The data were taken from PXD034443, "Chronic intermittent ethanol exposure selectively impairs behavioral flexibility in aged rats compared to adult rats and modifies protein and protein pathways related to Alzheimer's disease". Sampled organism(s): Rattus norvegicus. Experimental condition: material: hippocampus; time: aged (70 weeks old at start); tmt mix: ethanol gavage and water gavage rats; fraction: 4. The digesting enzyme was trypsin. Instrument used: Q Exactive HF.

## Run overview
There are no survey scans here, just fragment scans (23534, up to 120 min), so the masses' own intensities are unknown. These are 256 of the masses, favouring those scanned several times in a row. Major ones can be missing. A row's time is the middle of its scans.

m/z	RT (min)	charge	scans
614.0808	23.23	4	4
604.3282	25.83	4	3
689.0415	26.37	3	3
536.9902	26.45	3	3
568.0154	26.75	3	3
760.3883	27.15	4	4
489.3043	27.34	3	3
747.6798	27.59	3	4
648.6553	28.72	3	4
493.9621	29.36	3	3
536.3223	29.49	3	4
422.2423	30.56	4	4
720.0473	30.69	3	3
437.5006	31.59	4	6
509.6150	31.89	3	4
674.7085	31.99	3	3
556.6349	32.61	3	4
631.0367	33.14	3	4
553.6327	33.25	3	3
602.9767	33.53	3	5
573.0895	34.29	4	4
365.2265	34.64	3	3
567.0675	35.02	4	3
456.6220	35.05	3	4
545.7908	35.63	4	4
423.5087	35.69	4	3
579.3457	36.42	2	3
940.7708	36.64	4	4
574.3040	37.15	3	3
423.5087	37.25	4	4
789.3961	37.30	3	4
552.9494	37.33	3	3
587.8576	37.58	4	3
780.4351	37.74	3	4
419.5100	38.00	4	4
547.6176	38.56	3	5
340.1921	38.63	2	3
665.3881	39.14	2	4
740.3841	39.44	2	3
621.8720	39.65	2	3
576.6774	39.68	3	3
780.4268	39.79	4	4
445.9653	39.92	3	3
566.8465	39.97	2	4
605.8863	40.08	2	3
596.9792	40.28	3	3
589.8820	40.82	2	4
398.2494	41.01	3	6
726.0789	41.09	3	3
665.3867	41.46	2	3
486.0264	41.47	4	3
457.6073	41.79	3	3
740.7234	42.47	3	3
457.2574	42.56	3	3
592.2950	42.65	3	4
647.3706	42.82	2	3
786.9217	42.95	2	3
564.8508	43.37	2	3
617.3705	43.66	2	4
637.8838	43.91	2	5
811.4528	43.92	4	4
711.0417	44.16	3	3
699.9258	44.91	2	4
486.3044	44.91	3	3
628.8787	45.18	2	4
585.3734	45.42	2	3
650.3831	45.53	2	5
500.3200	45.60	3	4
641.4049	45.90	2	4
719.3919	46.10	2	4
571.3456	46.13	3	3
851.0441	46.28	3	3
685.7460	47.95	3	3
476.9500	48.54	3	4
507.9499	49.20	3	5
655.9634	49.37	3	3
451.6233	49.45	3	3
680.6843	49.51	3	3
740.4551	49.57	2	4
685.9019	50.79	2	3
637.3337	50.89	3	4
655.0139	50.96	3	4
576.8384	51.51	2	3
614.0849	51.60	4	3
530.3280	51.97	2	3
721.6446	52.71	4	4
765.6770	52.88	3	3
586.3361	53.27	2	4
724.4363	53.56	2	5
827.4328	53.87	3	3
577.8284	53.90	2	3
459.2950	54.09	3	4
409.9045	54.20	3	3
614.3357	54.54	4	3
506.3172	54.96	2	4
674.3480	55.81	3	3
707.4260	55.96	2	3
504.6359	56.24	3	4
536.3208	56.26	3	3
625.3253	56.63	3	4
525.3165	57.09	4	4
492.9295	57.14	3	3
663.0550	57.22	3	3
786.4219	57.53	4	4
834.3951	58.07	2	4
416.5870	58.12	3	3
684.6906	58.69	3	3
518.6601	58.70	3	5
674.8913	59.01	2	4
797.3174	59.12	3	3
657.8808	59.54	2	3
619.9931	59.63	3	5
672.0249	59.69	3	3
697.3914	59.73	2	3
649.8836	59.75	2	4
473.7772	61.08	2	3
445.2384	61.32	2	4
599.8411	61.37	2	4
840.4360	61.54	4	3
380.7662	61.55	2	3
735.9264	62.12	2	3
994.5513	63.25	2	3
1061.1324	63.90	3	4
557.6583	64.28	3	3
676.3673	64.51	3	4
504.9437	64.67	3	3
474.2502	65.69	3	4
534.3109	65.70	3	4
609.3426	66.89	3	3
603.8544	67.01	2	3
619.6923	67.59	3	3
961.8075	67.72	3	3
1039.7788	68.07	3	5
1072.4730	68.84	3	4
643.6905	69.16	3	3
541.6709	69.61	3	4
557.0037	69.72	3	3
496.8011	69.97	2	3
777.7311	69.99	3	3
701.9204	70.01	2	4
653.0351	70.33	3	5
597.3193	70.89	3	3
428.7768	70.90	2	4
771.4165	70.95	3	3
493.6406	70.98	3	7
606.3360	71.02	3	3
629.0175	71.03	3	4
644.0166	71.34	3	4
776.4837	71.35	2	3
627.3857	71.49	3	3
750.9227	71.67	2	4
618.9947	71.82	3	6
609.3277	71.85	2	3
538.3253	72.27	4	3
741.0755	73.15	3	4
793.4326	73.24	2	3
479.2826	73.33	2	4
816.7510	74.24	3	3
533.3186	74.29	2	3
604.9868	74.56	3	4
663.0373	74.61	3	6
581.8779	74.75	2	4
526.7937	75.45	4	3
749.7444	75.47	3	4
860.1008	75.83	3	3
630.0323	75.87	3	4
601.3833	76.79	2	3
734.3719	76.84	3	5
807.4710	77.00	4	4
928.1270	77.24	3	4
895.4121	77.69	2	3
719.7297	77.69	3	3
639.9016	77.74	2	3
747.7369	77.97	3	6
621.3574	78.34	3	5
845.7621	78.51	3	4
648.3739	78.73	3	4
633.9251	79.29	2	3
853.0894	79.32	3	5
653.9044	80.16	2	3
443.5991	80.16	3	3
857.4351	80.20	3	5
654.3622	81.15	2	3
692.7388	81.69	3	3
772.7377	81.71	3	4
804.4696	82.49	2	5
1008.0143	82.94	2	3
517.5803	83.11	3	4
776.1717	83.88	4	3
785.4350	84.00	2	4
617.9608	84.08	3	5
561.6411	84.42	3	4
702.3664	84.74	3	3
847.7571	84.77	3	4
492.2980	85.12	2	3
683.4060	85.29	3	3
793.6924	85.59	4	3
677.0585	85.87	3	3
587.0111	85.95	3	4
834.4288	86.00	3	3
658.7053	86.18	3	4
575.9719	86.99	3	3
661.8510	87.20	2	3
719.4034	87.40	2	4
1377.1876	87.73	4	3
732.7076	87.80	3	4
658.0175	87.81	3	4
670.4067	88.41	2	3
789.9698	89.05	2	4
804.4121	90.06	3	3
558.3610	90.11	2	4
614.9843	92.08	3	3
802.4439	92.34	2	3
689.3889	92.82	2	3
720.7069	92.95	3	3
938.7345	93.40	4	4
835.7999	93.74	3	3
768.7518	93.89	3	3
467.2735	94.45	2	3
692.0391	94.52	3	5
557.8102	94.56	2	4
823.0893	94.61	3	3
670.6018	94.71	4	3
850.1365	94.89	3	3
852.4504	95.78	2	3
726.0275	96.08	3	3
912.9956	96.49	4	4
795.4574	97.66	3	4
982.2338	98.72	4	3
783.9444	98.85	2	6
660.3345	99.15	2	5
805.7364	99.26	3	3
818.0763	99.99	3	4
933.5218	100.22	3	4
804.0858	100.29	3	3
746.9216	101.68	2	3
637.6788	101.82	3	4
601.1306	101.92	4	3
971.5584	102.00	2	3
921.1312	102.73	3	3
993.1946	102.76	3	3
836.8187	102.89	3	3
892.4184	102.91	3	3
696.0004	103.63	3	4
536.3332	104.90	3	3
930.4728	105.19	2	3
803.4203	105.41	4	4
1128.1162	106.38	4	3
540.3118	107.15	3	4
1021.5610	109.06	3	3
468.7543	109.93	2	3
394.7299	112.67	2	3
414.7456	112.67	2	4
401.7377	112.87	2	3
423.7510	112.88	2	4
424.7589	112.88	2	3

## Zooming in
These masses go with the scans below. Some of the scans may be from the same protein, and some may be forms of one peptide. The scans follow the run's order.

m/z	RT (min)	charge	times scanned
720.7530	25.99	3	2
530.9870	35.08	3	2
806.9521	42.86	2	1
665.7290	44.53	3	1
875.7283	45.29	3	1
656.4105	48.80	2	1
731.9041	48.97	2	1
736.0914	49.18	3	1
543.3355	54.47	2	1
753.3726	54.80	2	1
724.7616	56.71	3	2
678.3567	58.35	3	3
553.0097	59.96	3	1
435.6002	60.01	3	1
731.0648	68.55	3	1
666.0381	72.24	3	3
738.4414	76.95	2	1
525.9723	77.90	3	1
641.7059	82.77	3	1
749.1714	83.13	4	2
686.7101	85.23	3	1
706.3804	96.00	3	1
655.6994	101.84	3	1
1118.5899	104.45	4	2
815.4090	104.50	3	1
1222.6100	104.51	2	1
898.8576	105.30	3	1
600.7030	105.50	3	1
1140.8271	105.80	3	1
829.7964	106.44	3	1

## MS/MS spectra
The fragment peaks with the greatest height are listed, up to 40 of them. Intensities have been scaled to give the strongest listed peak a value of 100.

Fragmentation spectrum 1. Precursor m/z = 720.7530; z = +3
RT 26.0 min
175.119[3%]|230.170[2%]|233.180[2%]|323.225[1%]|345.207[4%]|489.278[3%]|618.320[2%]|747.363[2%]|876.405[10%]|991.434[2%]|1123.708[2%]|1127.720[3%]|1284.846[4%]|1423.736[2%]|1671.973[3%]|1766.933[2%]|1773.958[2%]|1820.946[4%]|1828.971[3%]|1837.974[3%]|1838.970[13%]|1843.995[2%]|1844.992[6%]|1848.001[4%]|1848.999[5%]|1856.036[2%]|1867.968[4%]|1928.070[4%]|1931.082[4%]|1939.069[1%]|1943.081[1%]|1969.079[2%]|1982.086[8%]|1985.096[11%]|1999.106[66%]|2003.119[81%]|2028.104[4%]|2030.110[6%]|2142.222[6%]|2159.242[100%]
Peaks accounted for:
* 175.119 = y1
* 489.278 = y4
* 618.320 = y5
* 747.363 = y6
* 876.405 = y7
* 991.434 = y8
* 1423.736 = y9
* 1284.846 = b3
* 1671.973 = b6
Likeliest peptide: (+304.21)-K(+304.21)K(+304.21)DEEEVQSR
Match probability: 90%
Other candidates: n/a

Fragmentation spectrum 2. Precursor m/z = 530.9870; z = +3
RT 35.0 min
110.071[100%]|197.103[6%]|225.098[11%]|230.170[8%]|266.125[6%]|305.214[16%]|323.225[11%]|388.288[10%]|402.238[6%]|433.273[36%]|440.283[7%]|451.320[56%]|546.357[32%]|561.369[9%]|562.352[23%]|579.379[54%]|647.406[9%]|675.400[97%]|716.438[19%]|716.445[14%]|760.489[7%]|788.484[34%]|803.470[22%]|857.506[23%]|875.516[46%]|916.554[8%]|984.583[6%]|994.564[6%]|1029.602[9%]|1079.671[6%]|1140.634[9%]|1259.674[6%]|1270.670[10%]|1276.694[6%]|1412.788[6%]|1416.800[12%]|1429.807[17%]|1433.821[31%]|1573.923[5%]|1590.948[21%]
Peaks accounted for:
* 451.320 = y1
* 579.379 = y2
* 716.438 = y3
* 803.470 = y4
* 402.238 = y4²⁺
* 916.554 = y5
* 433.273 = b1
* 546.357 = b2
* 675.400 = b3
* 788.484 = b4
* 875.516 = b5
* 1140.634 = b7
* 561.369 = y2-H2O
* 562.352 = y2-NH3
* 857.506 = b5-H2O
* 994.564 = b6-H2O
* 647.406 = a3
* 760.489 = a4
* 1590.948 = p
* 197.103 = internal SH-CO
* 225.098 = internal SH
* 266.125 = internal HQ
* 110.071 = immonium H
* 305.214 = whole tag
Likeliest peptide: (+304.21)-QLEISHQK(+304.21)
Match probability: 99%
Other candidates: n/a

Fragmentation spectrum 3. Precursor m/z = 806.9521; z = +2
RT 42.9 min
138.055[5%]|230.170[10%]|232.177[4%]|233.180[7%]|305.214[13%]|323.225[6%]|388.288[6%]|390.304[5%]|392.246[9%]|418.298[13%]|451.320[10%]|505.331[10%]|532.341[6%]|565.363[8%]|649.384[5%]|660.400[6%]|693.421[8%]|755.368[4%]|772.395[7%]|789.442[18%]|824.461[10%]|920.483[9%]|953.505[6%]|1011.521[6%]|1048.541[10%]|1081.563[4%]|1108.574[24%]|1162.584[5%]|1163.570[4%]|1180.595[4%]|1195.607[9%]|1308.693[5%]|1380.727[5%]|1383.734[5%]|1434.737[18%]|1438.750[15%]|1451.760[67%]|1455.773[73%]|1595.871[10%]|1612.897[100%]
Peaks accounted for:
* 451.320 = y1
* 565.363 = y2
* 693.421 = y3
* 824.461 = y4
* 953.505 = y5
* 1081.563 = y6
* 1195.607 = y7
* 418.298 = b1
* 532.341 = b2
* 660.400 = b3
* 789.442 = b4
* 920.483 = b5
* 1048.541 = b6
* 1162.584 = b7
* 390.304 = a1
* 1612.897 = p
* 305.214 = whole tag
Likeliest peptide: (+304.21)-LNQEMQNK(+304.21)
Match probability: 99%
Other candidates: n/a

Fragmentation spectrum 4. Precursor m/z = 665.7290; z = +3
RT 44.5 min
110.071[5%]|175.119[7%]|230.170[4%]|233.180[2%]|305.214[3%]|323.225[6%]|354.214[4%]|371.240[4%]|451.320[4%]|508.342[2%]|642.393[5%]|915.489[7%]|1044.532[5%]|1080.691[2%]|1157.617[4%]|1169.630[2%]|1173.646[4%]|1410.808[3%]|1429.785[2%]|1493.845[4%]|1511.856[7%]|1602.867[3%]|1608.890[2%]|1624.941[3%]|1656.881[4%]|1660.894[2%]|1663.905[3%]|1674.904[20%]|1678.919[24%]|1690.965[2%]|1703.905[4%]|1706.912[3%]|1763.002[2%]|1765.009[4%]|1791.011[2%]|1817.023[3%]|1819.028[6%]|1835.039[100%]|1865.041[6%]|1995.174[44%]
Peaks accounted for:
* 175.119 = y1
* 371.240 = y3
* 642.393 = y6
* 915.489 = y9
* 1044.532 = y10
* 1157.617 = y11
* 1080.691 = b4
* 1410.808 = b8
* 1511.856 = b9
* 1624.941 = b10
* 354.214 = y3-NH3
* 1493.845 = b9-H2O
* 1995.174 = p
* 305.214 = whole tag
Likeliest peptide: (+304.21)-TK(+304.21)IESGEGTIPVR
Match probability: 99%
Other candidates: n/a

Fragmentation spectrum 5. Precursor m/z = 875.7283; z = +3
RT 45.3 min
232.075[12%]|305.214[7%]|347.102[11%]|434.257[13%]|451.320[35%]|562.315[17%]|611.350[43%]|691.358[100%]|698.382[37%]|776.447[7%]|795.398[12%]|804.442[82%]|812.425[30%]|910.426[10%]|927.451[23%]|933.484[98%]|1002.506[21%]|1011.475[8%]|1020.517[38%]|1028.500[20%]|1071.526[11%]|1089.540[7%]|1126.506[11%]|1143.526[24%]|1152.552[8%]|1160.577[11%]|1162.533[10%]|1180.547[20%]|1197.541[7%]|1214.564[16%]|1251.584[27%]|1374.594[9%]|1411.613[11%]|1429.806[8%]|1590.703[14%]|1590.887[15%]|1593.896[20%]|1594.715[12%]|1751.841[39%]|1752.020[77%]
Peaks accounted for:
* 451.320 = y1
* 611.350 = y2
* 698.382 = y3
* 812.425 = y4
* 927.451 = y5
* 1028.500 = y6
* 1143.526 = y7
* 1214.564 = y8
* 1374.594 = y9
* 434.257 = b1
* 562.315 = b2
* 691.358 = b3
* 804.442 = b4
* 933.484 = b5
* 1020.517 = b6
* 1180.547 = b7
* 1251.584 = b8
* 1411.613 = b9
* 795.398 = y4-NH3
* 910.426 = y5-NH3
* 1011.475 = y6-NH3
* 1126.506 = y7-NH3
* 1197.541 = y8-NH3
* 1002.506 = b6-H2O
* 1162.533 = b7-H2O
* 776.447 = a4
* 1152.552 = a7
* 232.075 = internal C(+57.02)A
* 347.102 = internal C(+57.02)AD
* 305.214 = whole tag
Likeliest peptide: (+304.21)-EQELESC(+57.02)AC(+57.02)ADTDNSC(+57.02)K(+304.21)
Match probability: 99%
Other candidates: n/a

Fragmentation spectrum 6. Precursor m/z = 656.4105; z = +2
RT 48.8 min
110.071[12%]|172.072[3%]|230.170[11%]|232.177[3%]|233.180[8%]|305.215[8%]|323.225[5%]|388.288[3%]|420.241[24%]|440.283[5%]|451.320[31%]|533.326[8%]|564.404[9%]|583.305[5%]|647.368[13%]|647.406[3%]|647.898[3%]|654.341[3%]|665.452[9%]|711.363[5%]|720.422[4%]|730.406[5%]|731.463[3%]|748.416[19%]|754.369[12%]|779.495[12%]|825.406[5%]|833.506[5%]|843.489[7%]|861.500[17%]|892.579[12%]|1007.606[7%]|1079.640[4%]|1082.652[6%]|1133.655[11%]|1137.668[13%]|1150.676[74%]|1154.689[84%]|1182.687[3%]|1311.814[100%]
Peaks accounted for:
* 451.320 = y1
* 564.404 = y2
* 665.452 = y3
* 892.579 = y6
* 420.241 = b1
* 647.368 = b4
* 748.416 = b5
* 861.500 = b6
* 730.406 = b5-H2O
* 843.489 = b6-H2O
* 720.422 = a5
* 833.506 = a6
* 647.406 = p-H2O²⁺
* 647.898 = p-NH3²⁺
* 1311.814 = p
* 305.215 = whole tag
Likeliest peptide: (+304.21)-DAVGTLK(+304.21)
Match probability: 55%
Other candidates: anything else (prob. 45%)

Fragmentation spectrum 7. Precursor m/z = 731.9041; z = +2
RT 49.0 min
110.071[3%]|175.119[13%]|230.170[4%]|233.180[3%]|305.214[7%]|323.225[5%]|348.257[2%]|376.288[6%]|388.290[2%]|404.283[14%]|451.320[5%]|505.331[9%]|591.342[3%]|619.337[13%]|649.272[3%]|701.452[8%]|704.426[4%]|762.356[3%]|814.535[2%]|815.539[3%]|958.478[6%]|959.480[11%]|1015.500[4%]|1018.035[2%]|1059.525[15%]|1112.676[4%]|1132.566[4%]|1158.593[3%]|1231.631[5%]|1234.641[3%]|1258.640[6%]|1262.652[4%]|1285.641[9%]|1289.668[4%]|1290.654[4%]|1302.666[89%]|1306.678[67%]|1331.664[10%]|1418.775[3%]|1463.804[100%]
Peaks accounted for:
* 175.119 = y1
* 649.272 = y5
* 762.356 = y6
* 958.478 = y8
* 1059.525 = y9
* 404.283 = b1
* 505.331 = b2
* 701.452 = b4
* 814.535 = b5
* 376.288 = a1
* 305.214 = whole tag
Likeliest peptide: (+304.21)-VTPVLAC(+57.02)QDR
Match probability: 99%
Other candidates: n/a

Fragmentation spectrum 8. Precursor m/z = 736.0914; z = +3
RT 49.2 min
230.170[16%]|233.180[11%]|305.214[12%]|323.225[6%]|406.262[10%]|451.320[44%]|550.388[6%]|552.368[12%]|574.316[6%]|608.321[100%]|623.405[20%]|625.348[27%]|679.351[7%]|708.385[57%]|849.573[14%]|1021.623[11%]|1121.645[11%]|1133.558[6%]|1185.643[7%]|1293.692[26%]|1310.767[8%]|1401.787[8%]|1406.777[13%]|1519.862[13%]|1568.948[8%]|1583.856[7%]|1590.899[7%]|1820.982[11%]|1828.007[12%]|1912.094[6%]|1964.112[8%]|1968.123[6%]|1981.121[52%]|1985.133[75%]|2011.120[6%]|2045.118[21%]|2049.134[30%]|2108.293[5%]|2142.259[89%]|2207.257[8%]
Peaks accounted for:
* 451.320 = y1
* 552.368 = y2
* 623.405 = y3
* 849.573 = y5
* 1021.623 = y7
* 1568.948 = y9
* 1185.643 = b5
* 679.351 = b7²⁺
* 1583.856 = b9
* 574.316 = b3-CH4SO
* 1121.645 = b5-CH4SO
* 1293.692 = b7-CH4SO
* 1406.777 = b8-CH4SO
* 1519.862 = b9-CH4SO
* 1590.899 = b10-CH4SO
* 305.214 = whole tag
Likeliest peptide: (+304.21)-M(+15.99)ADK(+304.21)DGDLIATK(+304.21)
Match probability: 99%
Other candidates: n/a

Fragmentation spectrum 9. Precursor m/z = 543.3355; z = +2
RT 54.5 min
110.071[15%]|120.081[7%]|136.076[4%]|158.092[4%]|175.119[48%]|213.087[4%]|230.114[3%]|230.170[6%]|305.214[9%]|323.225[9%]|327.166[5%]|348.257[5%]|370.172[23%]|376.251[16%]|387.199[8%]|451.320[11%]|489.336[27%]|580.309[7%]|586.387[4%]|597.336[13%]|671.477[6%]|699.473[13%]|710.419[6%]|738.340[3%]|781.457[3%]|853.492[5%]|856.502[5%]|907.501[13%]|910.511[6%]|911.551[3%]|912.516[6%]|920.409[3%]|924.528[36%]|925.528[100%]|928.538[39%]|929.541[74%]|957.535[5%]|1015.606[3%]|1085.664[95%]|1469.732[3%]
Peaks accounted for:
* 175.119 = y1
* 387.199 = y3
* 597.336 = y5
* 710.419 = y6
* 376.251 = b1
* 489.336 = b2
* 586.387 = b3
* 699.473 = b4
* 911.551 = b6
* 158.092 = y1-NH3
* 370.172 = y3-NH3
* 580.309 = y5-NH3
* 348.257 = a1
* 671.477 = a4
* 1085.664 = p
* 305.214 = whole tag
Likeliest peptide: (+304.21)-ALPLPDR
Match probability: 98%
Other candidates: n/a

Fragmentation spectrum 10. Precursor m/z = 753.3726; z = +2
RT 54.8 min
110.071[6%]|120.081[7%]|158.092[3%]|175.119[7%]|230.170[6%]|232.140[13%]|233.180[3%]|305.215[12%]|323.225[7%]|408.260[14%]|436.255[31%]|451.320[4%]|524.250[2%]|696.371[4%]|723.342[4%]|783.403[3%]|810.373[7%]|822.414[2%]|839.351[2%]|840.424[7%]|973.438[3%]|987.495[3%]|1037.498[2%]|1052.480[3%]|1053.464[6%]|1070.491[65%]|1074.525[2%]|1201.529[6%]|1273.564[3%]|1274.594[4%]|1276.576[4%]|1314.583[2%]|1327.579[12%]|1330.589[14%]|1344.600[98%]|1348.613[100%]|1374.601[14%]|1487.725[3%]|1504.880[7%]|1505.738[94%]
Peaks accounted for:
* 175.119 = y1
* 232.140 = y2
* 723.342 = y7
* 810.373 = y8
* 973.438 = y9
* 1070.491 = y10
* 436.255 = b1
* 696.371 = b3
* 783.403 = b4
* 840.424 = b5
* 987.495 = b6
* 1074.525 = b7
* 1274.594 = b9
* 158.092 = y1-NH3
* 1052.480 = y10-H2O
* 1053.464 = y10-NH3
* 822.414 = b5-H2O
* 408.260 = a1
* 1505.738 = p
* 120.081 = immonium F
* 305.215 = whole tag
Likeliest peptide: (+304.21)-MPYSGFSAEGR
Match probability: 99%
Other candidates: n/a

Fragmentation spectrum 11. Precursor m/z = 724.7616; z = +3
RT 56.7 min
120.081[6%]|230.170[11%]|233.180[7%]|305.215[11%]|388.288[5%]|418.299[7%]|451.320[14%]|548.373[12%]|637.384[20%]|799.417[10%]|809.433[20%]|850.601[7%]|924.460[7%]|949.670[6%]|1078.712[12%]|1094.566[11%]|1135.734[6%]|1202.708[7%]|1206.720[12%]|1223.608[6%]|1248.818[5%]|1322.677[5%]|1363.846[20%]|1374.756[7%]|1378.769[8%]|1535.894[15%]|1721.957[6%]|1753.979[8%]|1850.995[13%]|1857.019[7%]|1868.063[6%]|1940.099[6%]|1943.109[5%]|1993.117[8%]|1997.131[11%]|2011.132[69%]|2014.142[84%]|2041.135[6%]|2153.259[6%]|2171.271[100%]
Peaks accounted for:
* 451.320 = y1
* 637.384 = y3
* 809.433 = y5
* 924.460 = y6
* 1094.566 = y8
* 1223.608 = y9
* 1322.677 = y10
* 418.299 = b1
* 850.601 = b2
* 949.670 = b3
* 1078.712 = b4
* 1135.734 = b5
* 1248.818 = b6
* 1363.846 = b7
* 1535.894 = b9
* 1721.957 = b11
* 305.215 = whole tag
Likeliest peptide: (+304.21)-LK(+304.21)VEGLDGDGEK(+304.21)
Match probability: 99%
Other candidates: n/a

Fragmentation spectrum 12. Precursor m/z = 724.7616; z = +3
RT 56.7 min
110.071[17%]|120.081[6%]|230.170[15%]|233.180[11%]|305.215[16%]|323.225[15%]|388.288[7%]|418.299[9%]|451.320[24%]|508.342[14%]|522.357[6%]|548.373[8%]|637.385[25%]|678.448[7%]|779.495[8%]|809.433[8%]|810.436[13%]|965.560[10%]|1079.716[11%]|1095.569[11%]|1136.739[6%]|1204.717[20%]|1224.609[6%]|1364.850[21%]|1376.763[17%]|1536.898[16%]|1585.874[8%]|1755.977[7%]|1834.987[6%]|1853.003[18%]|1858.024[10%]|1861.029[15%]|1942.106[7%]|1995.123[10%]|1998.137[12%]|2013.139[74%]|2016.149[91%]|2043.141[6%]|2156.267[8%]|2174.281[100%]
The same precursor as scan 11 and at about the same time. Shared peaks include scan 11's b1, y1, y3 and y5.
Peaks accounted for:
* 451.320 = y1
* 637.385 = y3
* 809.433 = y5
* 418.299 = b1
* 305.215 = whole tag
Likeliest peptide: (+304.21)-LK(+304.21)VEGLDGDGEK(+304.21)
Match probability: 90%
Other candidates: n/a

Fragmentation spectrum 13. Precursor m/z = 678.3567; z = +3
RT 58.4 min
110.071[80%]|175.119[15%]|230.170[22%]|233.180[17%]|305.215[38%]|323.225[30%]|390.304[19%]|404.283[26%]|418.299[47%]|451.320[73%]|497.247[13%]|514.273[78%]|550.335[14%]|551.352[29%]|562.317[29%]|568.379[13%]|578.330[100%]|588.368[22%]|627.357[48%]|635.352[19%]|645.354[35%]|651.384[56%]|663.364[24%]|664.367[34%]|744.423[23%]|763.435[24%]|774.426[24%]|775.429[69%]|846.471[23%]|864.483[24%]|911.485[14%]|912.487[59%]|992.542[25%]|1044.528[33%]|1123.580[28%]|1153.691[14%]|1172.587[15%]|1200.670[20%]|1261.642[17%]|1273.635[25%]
Peaks accounted for:
* 175.119 = y1
* 514.273 = y5
* 627.357 = y6
* 774.426 = y7
* 911.485 = y8
* 562.317 = b3
* 663.364 = b4
* 497.247 = y5-NH3
* 645.354 = b4-H2O
* 744.423 = b5-H2O
* 110.071 = immonium H
* 305.215 = whole tag
Likeliest peptide: (+304.21)-DAATVTQMHFLPGQGR
Match probability: 90%
Other candidates: n/a

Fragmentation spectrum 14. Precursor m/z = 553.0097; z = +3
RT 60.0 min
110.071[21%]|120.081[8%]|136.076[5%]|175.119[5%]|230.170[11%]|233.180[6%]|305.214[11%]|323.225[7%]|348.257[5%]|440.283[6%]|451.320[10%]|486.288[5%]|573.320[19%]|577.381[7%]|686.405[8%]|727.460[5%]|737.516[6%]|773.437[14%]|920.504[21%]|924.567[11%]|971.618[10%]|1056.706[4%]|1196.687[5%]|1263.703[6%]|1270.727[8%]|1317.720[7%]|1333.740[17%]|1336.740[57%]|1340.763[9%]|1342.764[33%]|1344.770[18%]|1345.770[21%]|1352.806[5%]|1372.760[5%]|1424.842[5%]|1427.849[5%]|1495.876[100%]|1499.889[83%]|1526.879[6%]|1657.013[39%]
Peaks accounted for: nothing assigned
Likeliest peptide: none found

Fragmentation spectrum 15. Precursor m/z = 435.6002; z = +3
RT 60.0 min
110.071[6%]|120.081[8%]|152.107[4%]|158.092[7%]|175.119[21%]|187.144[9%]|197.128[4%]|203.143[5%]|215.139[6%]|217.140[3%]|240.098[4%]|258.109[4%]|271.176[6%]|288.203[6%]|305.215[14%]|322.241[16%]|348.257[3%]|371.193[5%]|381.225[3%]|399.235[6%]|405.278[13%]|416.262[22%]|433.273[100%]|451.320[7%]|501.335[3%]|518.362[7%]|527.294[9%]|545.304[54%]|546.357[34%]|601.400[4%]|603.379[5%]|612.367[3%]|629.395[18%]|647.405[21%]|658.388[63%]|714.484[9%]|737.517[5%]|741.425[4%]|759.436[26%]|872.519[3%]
Peaks accounted for:
* 175.119 = y1
* 288.203 = y2
* 416.262 = y3
* 545.304 = y4
* 658.388 = y5
* 759.436 = y6
* 872.519 = y7
* 433.273 = b1
* 546.357 = b2
* 647.405 = b3
* 158.092 = y1-NH3
* 271.176 = y2-NH3
* 399.235 = y3-NH3
* 527.294 = y4-H2O
* 741.425 = y6-H2O
* 629.395 = b3-H2O
* 405.278 = a1
* 518.362 = a2
* 187.144 = internal LT-CO
* 197.128 = internal LT-H2O
* 215.139 = internal LT
* 240.098 = internal EQ-H2O
* 258.109 = internal EQ
* 371.193 = internal LEQ
* 305.215 = whole tag
Likeliest peptide: (+304.21)-QLTLEQLR
Match probability: 99%
Other candidates: n/a

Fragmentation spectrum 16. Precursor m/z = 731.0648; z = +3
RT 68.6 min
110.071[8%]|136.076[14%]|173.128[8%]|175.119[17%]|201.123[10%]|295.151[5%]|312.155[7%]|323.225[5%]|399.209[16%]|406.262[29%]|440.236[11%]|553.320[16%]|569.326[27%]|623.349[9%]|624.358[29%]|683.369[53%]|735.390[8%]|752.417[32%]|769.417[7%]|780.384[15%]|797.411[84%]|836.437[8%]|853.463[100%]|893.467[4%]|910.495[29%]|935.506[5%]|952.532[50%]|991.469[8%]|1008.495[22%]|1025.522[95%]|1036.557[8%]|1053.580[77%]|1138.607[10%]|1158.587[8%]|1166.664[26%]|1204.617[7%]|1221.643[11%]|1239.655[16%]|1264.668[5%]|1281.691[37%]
Peaks accounted for:
* 175.119 = y1
* 440.236 = y3
* 553.320 = y4
* 624.358 = y5
* 752.417 = y6
* 853.463 = y7
* 952.532 = y8
* 1053.580 = y9
* 1166.664 = y10
* 1281.691 = y11
* 893.467 = y15²⁺
* 406.262 = b1
* 569.326 = b2
* 683.369 = b3
* 797.411 = b4
* 910.495 = b5
* 1025.522 = b6
* 1138.607 = b7
* 1239.655 = b8
* 295.151 = y2-NH3
* 735.390 = y6-NH3
* 836.437 = y7-NH3
* 935.506 = y8-NH3
* 1036.557 = y9-NH3
* 1264.668 = y11-NH3
* 780.384 = b4-NH3
* 1008.495 = b6-NH3
* 1221.643 = b8-H2O
* 769.417 = a4
* 173.128 = internal TV-CO
* 201.123 = internal TV
* 110.071 = immonium H
* 136.076 = immonium Y
Likeliest peptide: (+304.21)-TYNNLDITVTQALQHR
Match probability: 99%
Other candidates: n/a

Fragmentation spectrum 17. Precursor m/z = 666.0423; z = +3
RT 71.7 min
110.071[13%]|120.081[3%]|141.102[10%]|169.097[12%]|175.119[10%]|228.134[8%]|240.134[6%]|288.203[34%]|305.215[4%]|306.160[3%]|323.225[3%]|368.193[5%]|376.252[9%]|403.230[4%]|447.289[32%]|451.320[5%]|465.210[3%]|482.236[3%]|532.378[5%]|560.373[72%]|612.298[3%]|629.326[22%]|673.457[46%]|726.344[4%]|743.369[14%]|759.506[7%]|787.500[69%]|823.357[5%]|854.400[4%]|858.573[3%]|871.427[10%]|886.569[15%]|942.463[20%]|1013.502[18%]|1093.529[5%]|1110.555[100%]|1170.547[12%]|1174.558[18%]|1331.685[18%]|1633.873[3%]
Peaks accounted for:
* 175.119 = y1
* 288.203 = y2
* 403.230 = y3
* 629.326 = y5
* 743.369 = y6
* 871.427 = y7
* 942.463 = y8
* 1013.502 = y9
* 1110.555 = y10
* 376.252 = b1
* 447.289 = b2
* 560.373 = b3
* 673.457 = b4
* 787.500 = b5
* 886.569 = b6
* 612.298 = y5-NH3
* 306.160 = y5-H2O²⁺
* 726.344 = y6-NH3
* 854.400 = y7-NH3
* 1093.529 = y10-NH3
* 532.378 = a3
* 759.506 = a5
* 858.573 = a6
* 141.102 = internal PA-CO
* 169.097 = internal PA
* 228.134 = internal LN
* 240.134 = internal PAA
* 368.193 = internal PAAQ
* 482.236 = internal PAAQN
* 305.215 = whole tag
Likeliest peptide: (+304.21)-AAILNVPAAQNPEDLR
Match probability: 99%
Other candidates: n/a

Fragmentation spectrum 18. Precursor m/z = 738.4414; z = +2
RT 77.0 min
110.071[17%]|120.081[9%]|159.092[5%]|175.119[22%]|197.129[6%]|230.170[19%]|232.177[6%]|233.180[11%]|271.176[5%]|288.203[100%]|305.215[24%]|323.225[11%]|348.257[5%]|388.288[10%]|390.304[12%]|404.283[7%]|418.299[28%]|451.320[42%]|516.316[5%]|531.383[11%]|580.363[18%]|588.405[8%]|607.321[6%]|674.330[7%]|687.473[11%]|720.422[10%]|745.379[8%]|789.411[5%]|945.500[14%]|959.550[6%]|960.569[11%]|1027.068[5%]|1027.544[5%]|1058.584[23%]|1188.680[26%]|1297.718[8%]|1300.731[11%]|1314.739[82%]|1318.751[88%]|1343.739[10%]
Peaks accounted for:
* 175.119 = y1
* 288.203 = y2
* 516.316 = y4
* 789.411 = y7
* 945.500 = y9
* 1058.584 = y10
* 418.299 = b1
* 531.383 = b2
* 588.405 = b3
* 687.473 = b4
* 960.569 = b7
* 1188.680 = b9
* 271.176 = y2-NH3
* 390.304 = a1
* 305.215 = whole tag
Likeliest peptide: (+304.21)-IIGVSGEIDIR
Match probability: 99%
Other candidates: n/a

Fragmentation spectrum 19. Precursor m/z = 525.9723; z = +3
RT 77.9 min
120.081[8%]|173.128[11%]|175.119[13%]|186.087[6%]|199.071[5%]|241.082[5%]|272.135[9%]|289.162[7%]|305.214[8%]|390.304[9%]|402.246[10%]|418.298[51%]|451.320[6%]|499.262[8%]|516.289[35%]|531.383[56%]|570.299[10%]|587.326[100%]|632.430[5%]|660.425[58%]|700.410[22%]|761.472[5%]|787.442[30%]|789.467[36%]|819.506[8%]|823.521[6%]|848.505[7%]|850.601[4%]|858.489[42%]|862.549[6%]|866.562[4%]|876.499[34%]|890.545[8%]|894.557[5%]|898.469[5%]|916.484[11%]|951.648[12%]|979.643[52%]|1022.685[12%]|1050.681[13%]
Peaks accounted for:
* 175.119 = y1
* 289.162 = y2
* 402.246 = y3
* 516.289 = y4
* 587.326 = y5
* 700.410 = y6
* 787.442 = y7
* 916.484 = y8
* 418.298 = b1
* 531.383 = b2
* 660.425 = b3
* 789.467 = b4
* 876.499 = b5
* 272.135 = y2-NH3
* 499.262 = y4-NH3
* 570.299 = y5-NH3
* 898.469 = y8-H2O
* 858.489 = b5-H2O
* 390.304 = a1
* 632.430 = a3
* 761.472 = a4
* 848.505 = a5
* 186.087 = internal AN
* 305.214 = whole tag
Likeliest peptide: (+304.21)-LLEESIANLNR
Match probability: 99%
Other candidates: n/a

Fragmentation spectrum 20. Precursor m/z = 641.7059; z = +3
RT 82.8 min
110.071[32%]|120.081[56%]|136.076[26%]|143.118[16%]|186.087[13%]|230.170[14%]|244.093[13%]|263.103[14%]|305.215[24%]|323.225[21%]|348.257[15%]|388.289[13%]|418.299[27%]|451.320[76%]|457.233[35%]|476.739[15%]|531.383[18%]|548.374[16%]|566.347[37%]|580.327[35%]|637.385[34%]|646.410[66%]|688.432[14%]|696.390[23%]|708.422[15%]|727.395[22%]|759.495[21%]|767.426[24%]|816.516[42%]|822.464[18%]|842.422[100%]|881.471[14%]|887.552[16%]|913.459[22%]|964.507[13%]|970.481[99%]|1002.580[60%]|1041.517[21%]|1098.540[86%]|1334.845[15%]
Peaks accounted for:
* 451.320 = y1
* 566.347 = y2
* 637.385 = y3
* 708.422 = y4
* 822.464 = y5
* 418.299 = b1
* 531.383 = b2
* 646.410 = b3
* 759.495 = b4
* 816.516 = b5
* 887.552 = b6
* 1002.580 = b7
* 244.093 = internal GAD
* 305.215 = whole tag
Likeliest peptide: (+304.21)-LLDLGADVNAADK(+304.21)
Match probability: 99%
Other candidates: n/a

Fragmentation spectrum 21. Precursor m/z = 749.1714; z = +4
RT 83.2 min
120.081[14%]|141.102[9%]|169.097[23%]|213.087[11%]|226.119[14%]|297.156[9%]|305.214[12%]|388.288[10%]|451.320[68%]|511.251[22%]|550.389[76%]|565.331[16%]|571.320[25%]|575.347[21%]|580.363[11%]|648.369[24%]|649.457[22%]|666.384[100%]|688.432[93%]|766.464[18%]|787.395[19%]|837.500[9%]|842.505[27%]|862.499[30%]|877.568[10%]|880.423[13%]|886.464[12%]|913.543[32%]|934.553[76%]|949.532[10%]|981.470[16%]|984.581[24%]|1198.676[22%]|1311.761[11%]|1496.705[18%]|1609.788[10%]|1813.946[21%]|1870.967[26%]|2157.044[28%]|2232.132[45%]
Peaks accounted for:
* 451.320 = y1
* 550.389 = y2
* 649.457 = y3
* 877.568 = y5
* 565.331 = b2
* 666.384 = b3
* 862.499 = b5
* 949.532 = b6
* 1813.946 = b11
* 1870.967 = b12
* 2232.132 = b15
* 648.369 = b3-H2O
* 120.081 = immonium F
* 305.214 = whole tag
Likeliest peptide: (+304.21)-PYTPVSSDDDK(+304.21)GFVDLVVK(+304.21)
Match probability: 99%
Other candidates: n/a

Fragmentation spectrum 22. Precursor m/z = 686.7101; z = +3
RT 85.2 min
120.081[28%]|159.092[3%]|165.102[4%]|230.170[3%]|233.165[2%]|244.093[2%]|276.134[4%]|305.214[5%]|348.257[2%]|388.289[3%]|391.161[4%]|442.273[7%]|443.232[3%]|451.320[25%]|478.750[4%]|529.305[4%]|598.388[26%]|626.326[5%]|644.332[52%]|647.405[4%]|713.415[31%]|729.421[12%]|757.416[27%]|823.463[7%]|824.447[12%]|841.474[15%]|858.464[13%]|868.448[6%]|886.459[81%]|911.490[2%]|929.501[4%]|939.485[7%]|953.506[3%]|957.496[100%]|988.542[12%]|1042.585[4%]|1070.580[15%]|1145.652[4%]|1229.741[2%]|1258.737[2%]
Peaks accounted for:
* 451.320 = y1
* 598.388 = y2
* 713.415 = y3
* 841.474 = y4
* 988.542 = y5
* 442.273 = b1
* 529.305 = b2
* 644.332 = b3
* 757.416 = b4
* 886.459 = b5
* 957.496 = b6
* 1070.580 = b7
* 823.463 = y4-H2O
* 824.447 = y4-NH3
* 626.326 = b3-H2O
* 868.448 = b5-H2O
* 939.485 = b6-H2O
* 729.421 = a4
* 858.464 = a5
* 929.501 = a6
* 1042.585 = a7
* 244.093 = internal QD
* 276.134 = internal FQ
* 391.161 = internal FQD
* 120.081 = immonium F
* 305.214 = whole tag
Likeliest peptide: (+304.21)-HSDLEALFQDFK(+304.21)
Match probability: 99%
Other candidates: n/a

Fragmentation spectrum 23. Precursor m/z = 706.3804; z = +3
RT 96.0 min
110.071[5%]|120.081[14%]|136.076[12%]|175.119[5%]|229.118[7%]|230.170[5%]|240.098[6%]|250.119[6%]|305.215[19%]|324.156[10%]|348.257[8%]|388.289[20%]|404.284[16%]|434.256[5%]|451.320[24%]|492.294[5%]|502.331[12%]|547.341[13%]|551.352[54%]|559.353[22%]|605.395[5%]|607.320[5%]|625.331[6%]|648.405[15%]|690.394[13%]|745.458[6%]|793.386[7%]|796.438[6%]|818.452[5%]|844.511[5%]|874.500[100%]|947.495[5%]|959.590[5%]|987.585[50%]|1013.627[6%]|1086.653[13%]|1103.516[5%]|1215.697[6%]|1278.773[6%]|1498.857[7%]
Peaks accounted for:
* 175.119 = y1
* 492.294 = y4
* 607.320 = y5
* 793.386 = y7
* 1103.516 = y9
* 434.256 = b1
* 547.341 = b2
* 844.511 = b5
* 120.081 = immonium F
* 136.076 = immonium Y
* 305.215 = whole tag
Likeliest peptide: (+304.21)-ELPLSPAYFGEDGIFR with an M+2 precursor
Match probability: 85%
Other candidates: anything else (prob. 15%)

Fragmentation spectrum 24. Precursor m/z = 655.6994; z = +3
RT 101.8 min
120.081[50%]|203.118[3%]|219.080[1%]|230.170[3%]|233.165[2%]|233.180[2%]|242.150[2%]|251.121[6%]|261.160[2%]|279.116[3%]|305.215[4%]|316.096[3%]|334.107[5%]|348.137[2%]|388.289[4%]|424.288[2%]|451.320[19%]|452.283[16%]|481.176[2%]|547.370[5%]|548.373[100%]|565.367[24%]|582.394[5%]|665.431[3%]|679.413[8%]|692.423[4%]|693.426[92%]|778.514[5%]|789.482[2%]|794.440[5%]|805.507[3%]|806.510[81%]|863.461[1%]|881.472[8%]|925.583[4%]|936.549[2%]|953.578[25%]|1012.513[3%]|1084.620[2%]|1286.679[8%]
Peaks accounted for:
* 451.320 = y1
* 548.373 = y2
* 679.413 = y3
* 794.440 = y4
* 881.472 = y5
* 1012.513 = y6
* 452.283 = b1
* 565.367 = b2
* 693.426 = b3
* 806.510 = b4
* 953.578 = b5
* 1084.620 = b6
* 1286.679 = b8
* 863.461 = y5-H2O
* 789.482 = b4-NH3
* 936.549 = b5-NH3
* 424.288 = a1
* 665.431 = a3
* 778.514 = a4
* 925.583 = a5
* 219.080 = internal MS
* 233.165 = internal LF-CO
* 242.150 = internal LQ
* 251.121 = internal FM-CO
* 261.160 = internal LF
* 279.116 = internal FM
* 316.096 = internal MSD-H2O
* 334.107 = internal MSD
* 481.176 = internal FMSD
* 120.081 = immonium F
* 305.215 = whole tag
Likeliest peptide: (+304.21)-FLQLFMSDMPK(+304.21)
Match probability: 99%
Other candidates: n/a

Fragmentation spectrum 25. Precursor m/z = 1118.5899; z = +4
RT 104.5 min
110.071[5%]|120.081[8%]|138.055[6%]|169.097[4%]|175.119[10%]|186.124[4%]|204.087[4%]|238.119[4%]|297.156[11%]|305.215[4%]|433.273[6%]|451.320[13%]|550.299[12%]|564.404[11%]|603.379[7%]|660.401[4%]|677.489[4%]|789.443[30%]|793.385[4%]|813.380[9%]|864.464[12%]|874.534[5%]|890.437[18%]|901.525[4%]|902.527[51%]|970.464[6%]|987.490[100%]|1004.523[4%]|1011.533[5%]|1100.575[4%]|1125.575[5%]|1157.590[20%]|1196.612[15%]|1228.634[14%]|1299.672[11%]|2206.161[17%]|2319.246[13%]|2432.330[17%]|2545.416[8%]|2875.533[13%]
Peaks accounted for:
* 175.119 = y1
* 550.299 = y4
* 793.385 = y6
* 890.437 = y7
* 987.490 = y8
* 1100.575 = y9
* 1157.590 = y10
* 1228.634 = y11
* 1299.672 = y12
* 433.273 = b1
* 603.379 = b3
* 660.401 = b4
* 789.443 = b5
* 902.527 = b6
* 970.464 = y8-NH3
* 874.534 = a6
* 169.097 = internal PA
* 297.156 = internal PAQ
* 110.071 = immonium H
* 120.081 = immonium F
* 305.215 = whole tag
Likeliest peptide: (+304.21)-QGLGELPGTVESLQEQVHLLLSQDPAQAAGLPPQDFLDR
Match probability: 90%
Other candidates: n/a

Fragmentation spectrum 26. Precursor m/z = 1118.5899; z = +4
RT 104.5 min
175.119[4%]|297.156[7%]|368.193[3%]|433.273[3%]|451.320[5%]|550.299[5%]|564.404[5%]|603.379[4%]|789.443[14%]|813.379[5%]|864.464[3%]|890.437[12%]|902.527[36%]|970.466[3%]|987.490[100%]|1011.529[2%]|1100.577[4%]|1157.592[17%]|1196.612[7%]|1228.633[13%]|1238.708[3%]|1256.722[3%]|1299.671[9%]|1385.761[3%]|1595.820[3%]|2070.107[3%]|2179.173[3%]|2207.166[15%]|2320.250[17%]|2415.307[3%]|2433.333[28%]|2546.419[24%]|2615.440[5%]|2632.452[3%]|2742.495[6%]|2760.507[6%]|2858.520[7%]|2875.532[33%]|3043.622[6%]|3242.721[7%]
The same precursor as scan 25 and at about the same time. Shared peaks include that scan's y1, y4, y7, y8, y9, y10, y11 and y12.
Peaks accounted for:
* 175.119 = y1
* 550.299 = y4
* 890.437 = y7
* 987.490 = y8
* 1100.577 = y9
* 1157.592 = y10
* 1228.633 = y11
* 1299.671 = y12
* 1595.820 = y15
* 433.273 = b1
* 603.379 = b3
* 789.443 = b5
* 902.527 = b6
* 1256.722 = b10
* 1385.761 = b11
* 2070.107 = b17
* 2207.166 = b18
* 2320.250 = b19
* 2433.333 = b20
* 2546.419 = b21
* 970.466 = y8-NH3
* 1238.708 = b10-H2O
* 2415.307 = b20-H2O
* 2615.440 = b22-H2O
* 2858.520 = b24-H2O
* 2179.173 = a18
* 297.156 = internal PAQ
* 368.193 = internal PAQA
Likeliest peptide: (+304.21)-QGLGELPGTVESLQEQVHLLLSQDPAQAAGLPPQDFLDR
Match probability: 99%
Other candidates: n/a

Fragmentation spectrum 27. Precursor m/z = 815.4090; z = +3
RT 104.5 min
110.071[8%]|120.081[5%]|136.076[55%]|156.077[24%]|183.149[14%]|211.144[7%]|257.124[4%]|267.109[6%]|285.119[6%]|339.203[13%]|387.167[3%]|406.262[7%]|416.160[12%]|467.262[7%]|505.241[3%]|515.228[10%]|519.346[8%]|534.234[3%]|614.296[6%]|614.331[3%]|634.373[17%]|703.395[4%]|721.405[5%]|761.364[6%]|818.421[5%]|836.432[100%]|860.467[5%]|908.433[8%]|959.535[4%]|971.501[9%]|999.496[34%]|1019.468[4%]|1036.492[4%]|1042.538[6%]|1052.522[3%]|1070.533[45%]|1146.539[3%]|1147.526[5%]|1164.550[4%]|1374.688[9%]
Peaks accounted for:
* 156.077 = y1
* 285.119 = y2
* 416.160 = y3
* 515.228 = y4
* 614.296 = y5
* 761.364 = y6
* 908.433 = y7
* 1036.492 = y8
* 1164.550 = y9
* 1374.688 = y11
* 406.262 = b1
* 519.346 = b2
* 634.373 = b3
* 721.405 = b4
* 836.432 = b5
* 999.496 = b6
* 1070.533 = b7
* 267.109 = y2-H2O
* 1019.468 = y8-NH3
* 1146.539 = y9-H2O
* 1147.526 = y9-NH3
* 703.395 = b4-H2O
* 818.421 = b5-H2O
* 1052.522 = b7-H2O
* 971.501 = a6
* 1042.538 = a7
* 183.149 = internal PL-CO
* 211.144 = internal PL
* 257.124 = internal QQ
* 339.203 = internal PLQ
* 467.262 = internal PLQQ
* 614.331 = internal PLQQF
* 110.071 = immonium H
* 120.081 = immonium F
* 136.076 = immonium Y
Likeliest peptide: (+304.21)-TLDSDYAPLQQFFVVMEH
Match probability: 99%
Other candidates: n/a

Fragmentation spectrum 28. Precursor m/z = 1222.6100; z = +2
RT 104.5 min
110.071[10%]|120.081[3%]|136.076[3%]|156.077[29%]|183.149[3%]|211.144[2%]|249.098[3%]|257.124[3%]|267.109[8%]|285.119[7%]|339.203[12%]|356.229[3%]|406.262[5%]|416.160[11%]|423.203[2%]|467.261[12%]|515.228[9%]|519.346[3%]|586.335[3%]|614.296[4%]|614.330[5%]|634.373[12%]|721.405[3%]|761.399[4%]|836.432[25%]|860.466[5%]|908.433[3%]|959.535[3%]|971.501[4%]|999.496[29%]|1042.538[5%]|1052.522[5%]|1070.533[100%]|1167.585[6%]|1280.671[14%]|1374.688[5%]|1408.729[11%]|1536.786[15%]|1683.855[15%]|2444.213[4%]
Same neutral mass as scan 27, in a different charge state and at about the same time. The peaks in common include that scan's b7, y1, y2, y3, y4, y5, y7 and y11.
Peaks accounted for:
* 156.077 = y1
* 285.119 = y2
* 416.160 = y3
* 515.228 = y4
* 614.296 = y5
* 908.433 = y7
* 1374.688 = y11
* 406.262 = b1
* 519.346 = b2
* 634.373 = b3
* 721.405 = b4
* 836.432 = b5
* 999.496 = b6
* 1070.533 = b7
* 1167.585 = b8
* 1280.671 = b9
* 1408.729 = b10
* 1536.786 = b11
* 1683.855 = b12
* 267.109 = y2-H2O
* 1052.522 = b7-H2O
* 971.501 = a6
* 1042.538 = a7
* 2444.213 = p
* 183.149 = internal PL-CO
* 211.144 = internal PL
* 257.124 = internal QQ
* 339.203 = internal PLQ
* 423.203 = internal QFF
* 467.261 = internal PLQQ
* 614.330 = internal PLQQF
* 761.399 = internal PLQQFF
* 110.071 = immonium H
* 120.081 = immonium F
* 136.076 = immonium Y
Likeliest peptide: (+304.21)-TLDSDYAPLQQFFVVMEH
Match probability: 99%
Other candidates: n/a

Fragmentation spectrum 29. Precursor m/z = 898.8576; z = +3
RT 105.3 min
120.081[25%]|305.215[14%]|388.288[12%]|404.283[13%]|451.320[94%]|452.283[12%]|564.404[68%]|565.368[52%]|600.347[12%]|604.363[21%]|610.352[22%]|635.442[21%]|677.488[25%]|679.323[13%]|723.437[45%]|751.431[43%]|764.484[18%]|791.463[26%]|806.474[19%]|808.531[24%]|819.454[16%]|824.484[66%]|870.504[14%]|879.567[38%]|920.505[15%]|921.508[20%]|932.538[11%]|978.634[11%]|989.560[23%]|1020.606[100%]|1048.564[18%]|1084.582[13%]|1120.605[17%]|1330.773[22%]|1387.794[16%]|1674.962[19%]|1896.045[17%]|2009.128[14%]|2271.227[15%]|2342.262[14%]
Peaks accounted for:
* 451.320 = y1
* 564.404 = y2
* 677.488 = y3
* 808.531 = y4
* 879.567 = y5
* 978.634 = y6
* 1674.962 = y14
* 610.352 = b3
* 723.437 = b4
* 824.484 = b5
* 1020.606 = b7
* 1330.773 = b11
* 1387.794 = b12
* 806.474 = b5-H2O
* 120.081 = immonium F
* 305.215 = whole tag
Likeliest peptide: (+304.21)-ASFITPVPGGVGPMTVAMLLK(+304.21)
Match probability: 99%
Other candidates: n/a
Probable second peptide in the scan: (+304.21)-DLSAAGIGLLAAATQSLSM(+15.99)PASLGR, charge 3, m/z 897.83; its peaks: y6 600.347, b6 819.454, b7 932.538, b8 989.560

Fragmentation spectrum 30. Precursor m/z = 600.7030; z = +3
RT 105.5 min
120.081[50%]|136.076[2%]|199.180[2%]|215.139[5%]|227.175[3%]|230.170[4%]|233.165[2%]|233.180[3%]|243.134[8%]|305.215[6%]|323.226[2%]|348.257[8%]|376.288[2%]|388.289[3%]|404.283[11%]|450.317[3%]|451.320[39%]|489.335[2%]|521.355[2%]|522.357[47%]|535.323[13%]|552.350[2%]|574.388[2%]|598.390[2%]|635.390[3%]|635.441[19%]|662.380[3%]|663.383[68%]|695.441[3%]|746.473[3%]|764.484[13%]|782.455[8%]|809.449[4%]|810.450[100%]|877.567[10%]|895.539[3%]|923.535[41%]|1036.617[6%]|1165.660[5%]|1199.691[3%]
Peaks accounted for:
* 451.320 = y1
* 522.357 = y2
* 635.441 = y3
* 764.484 = y4
* 877.567 = y5
* 404.283 = b1
* 535.323 = b2
* 663.383 = b3
* 810.450 = b4
* 923.535 = b5
* 1036.617 = b6
* 1165.660 = b7
* 746.473 = y4-H2O
* 376.288 = a1
* 635.390 = a3
* 782.455 = a4
* 895.539 = a5
* 199.180 = internal IL-CO
* 215.139 = internal LE-CO
* 227.175 = internal IL
* 243.134 = internal LE
* 120.081 = immonium F
* 305.215 = whole tag
Likeliest peptide: (+304.21)-VMQFILELAK(+304.21)
Match probability: 99%
Other candidates: n/a

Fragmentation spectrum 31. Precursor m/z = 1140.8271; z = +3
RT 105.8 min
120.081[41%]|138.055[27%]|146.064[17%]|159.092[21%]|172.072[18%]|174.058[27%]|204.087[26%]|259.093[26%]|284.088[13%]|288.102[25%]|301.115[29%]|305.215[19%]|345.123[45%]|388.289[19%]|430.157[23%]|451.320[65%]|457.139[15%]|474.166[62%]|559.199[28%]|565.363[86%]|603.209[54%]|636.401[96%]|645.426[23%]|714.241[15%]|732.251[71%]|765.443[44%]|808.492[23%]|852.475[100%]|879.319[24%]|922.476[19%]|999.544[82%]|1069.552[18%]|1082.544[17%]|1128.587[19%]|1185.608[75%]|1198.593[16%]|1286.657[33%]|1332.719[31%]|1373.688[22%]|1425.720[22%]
Peaks accounted for:
* 451.320 = y1
* 565.363 = y2
* 636.401 = y3
* 765.443 = y4
* 852.475 = y5
* 999.544 = y6
* 1128.587 = y7
* 1185.608 = y8
* 1286.657 = y9
* 1373.688 = y10
* 174.058 = b1
* 288.102 = b2
* 345.123 = b3
* 474.166 = b4
* 603.209 = b5
* 732.251 = b6
* 879.319 = b7
* 457.139 = b4-NH3
* 714.241 = b6-H2O
* 146.064 = a1
* 172.072 = internal NG
* 259.093 = internal EE
* 301.115 = internal NGE
* 430.157 = internal NGEE
* 120.081 = immonium F
* 305.215 = whole tag
Likeliest peptide: (+42.01)-MNGEEEFFDAVTGFDSDNSTGEFSEANK(+304.21)
Match probability: 99%
Other candidates: n/a

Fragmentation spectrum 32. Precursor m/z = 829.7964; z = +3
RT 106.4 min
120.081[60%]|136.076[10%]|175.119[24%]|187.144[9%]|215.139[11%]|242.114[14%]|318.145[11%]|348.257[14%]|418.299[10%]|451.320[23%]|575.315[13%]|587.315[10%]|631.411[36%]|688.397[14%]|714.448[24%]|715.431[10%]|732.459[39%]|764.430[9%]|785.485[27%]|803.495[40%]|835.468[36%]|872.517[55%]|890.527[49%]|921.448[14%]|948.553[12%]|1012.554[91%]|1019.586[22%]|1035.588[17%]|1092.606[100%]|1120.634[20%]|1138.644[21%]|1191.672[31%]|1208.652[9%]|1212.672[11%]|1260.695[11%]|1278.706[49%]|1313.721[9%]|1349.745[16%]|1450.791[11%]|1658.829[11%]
Peaks accounted for:
* 175.119 = y1
* 575.315 = y5
* 688.397 = y6
* 835.468 = y7
* 948.553 = y8
* 1035.588 = y9
* 1092.606 = y10
* 1191.672 = y11
* 1278.706 = y12
* 1349.745 = y13
* 1450.791 = y14
* 418.299 = b1
* 631.411 = b4
* 732.459 = b5
* 803.495 = b6
* 890.527 = b7
* 1138.644 = b9
* 1260.695 = y12-H2O
* 714.448 = b5-H2O
* 785.485 = b6-H2O
* 872.517 = b7-H2O
* 1019.586 = b8-H2O
* 1120.634 = b9-H2O
* 187.144 = internal LT-CO
* 215.139 = internal LT
* 120.081 = immonium F
Likeliest peptide: (+304.21)-LGGVTASFTASVGSLFLTAIDR
Match probability: 99%
Other candidates: n/a

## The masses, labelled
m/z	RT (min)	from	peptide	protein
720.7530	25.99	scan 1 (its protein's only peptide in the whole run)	(+304.21)-K(+304.21)K(+304.21)DEEEVQSR	Trpm3 (rests on one peptide)
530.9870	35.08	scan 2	(+304.21)-QLEISHQK(+304.21)	Lrpap1
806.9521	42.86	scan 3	(+304.21)-LNQEMQNK(+304.21)	Bbs7
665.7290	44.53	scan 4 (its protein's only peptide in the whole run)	(+304.21)-TK(+304.21)IESGEGTIPVR	Adarb1 (rests on one peptide)
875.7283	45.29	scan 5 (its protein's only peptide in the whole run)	(+304.21)-EQELESC(+57.02)AC(+57.02)ADTDNSC(+57.02)K(+304.21)	Adam17 (rests on one peptide)
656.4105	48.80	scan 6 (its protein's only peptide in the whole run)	(+304.21)-DAVGTLK(+304.21) (uncertain)	Kdm3b, if the peptide is right (rests on one peptide)
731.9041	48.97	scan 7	(+304.21)-VTPVLAC(+57.02)QDR	Bbs7
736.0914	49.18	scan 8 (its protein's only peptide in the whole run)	(+304.21)-M(+15.99)ADK(+304.21)DGDLIATK(+304.21)	Calu (rests on one peptide)
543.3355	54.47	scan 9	(+304.21)-ALPLPDR	Asb6
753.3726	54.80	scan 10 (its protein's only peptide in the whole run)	(+304.21)-MPYSGFSAEGR	Abraxas2 (rests on one peptide)
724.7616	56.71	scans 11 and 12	(+304.21)-LK(+304.21)VEGLDGDGEK(+304.21)	Lrpap1
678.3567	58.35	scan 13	(+304.21)-DAATVTQMHFLPGQGR	Llgl1
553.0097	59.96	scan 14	no label	-
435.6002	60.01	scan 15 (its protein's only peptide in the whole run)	(+304.21)-QLTLEQLR	Ccdc6 (rests on one peptide)
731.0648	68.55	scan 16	(+304.21)-TYNNLDITVTQALQHR	Prkag2
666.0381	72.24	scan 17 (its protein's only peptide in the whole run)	(+304.21)-AAILNVPAAQNPEDLR	Nprl3 (rests on one peptide)
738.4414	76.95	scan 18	(+304.21)-IIGVSGEIDIR	Bltp3b
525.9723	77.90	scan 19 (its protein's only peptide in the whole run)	(+304.21)-LLEESIANLNR	Nr3c1 (rests on one peptide)
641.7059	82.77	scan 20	(+304.21)-LLDLGADVNAADK(+304.21)	Asb6
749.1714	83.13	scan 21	(+304.21)-PYTPVSSDDDK(+304.21)GFVDLVVK(+304.21)	Cyb5r3
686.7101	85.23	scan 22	(+304.21)-HSDLEALFQDFK(+304.21)	Bltp3b
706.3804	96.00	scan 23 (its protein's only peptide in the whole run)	(+304.21)-ELPLSPAYFGEDGIFR with an M+2 precursor	Pbxip1 (rests on one peptide)
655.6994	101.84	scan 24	(+304.21)-FLQLFMSDMPK(+304.21)	Prkag2
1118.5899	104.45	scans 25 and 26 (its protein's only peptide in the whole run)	(+304.21)-QGLGELPGTVESLQEQVHLLLSQDPAQAAGLPPQDFLDR	Ckap4 (rests on one peptide)
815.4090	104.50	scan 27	(+304.21)-TLDSDYAPLQQFFVVMEH	Rufy3
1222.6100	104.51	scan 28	(+304.21)-TLDSDYAPLQQFFVVMEH	Rufy3
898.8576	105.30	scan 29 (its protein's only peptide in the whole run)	(+304.21)-ASFITPVPGGVGPMTVAMLLK(+304.21)	Mthfd2l (rests on one peptide)
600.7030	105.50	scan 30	(+304.21)-VMQFILELAK(+304.21)	Cdc37
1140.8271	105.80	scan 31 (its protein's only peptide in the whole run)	(+42.01)-MNGEEEFFDAVTGFDSDNSTGEFSEANK(+304.21)	Osbpl2 (rests on one peptide)
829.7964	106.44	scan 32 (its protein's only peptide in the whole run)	(+304.21)-LGGVTASFTASVGSLFLTAIDR	Cnr1 (rests on one peptide)

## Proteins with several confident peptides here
- Scans 2, 11 and 12: 2 peptides of Alpha-2-macroglobulin receptor-associated protein (Lrpap1, Q99068). These scans cover residues 99-110 and 300-307 of its 360 residues.
- Scans 3 and 7: 2 peptides of Bardet-Biedl syndrome 7 protein homolog (Bbs7, Q66H90). These scans cover residues 161-170 and 334-341 of its 715 residues.
- Scans 9 and 20: 2 peptides of RCG45481, isoform CRA_a (Asb6, A6JU06). These scans cover residues 155-167 and 396-402 of its 418 residues.
- Scans 16 and 24: 2 peptides of Protein kinase AMP-activated non-catalytic subunit gamma 2 (Prkag2, A0A140UHX4). These scans cover residues 405-415 and 484-499 of its 567 residues.
- Scans 18 and 22: 2 peptides of Similar to CG31653-PA, isoform CRA_a (Bltp3b, A6IFS5). These scans cover residues 620-631 and 1195-1205 of its 1467 residues.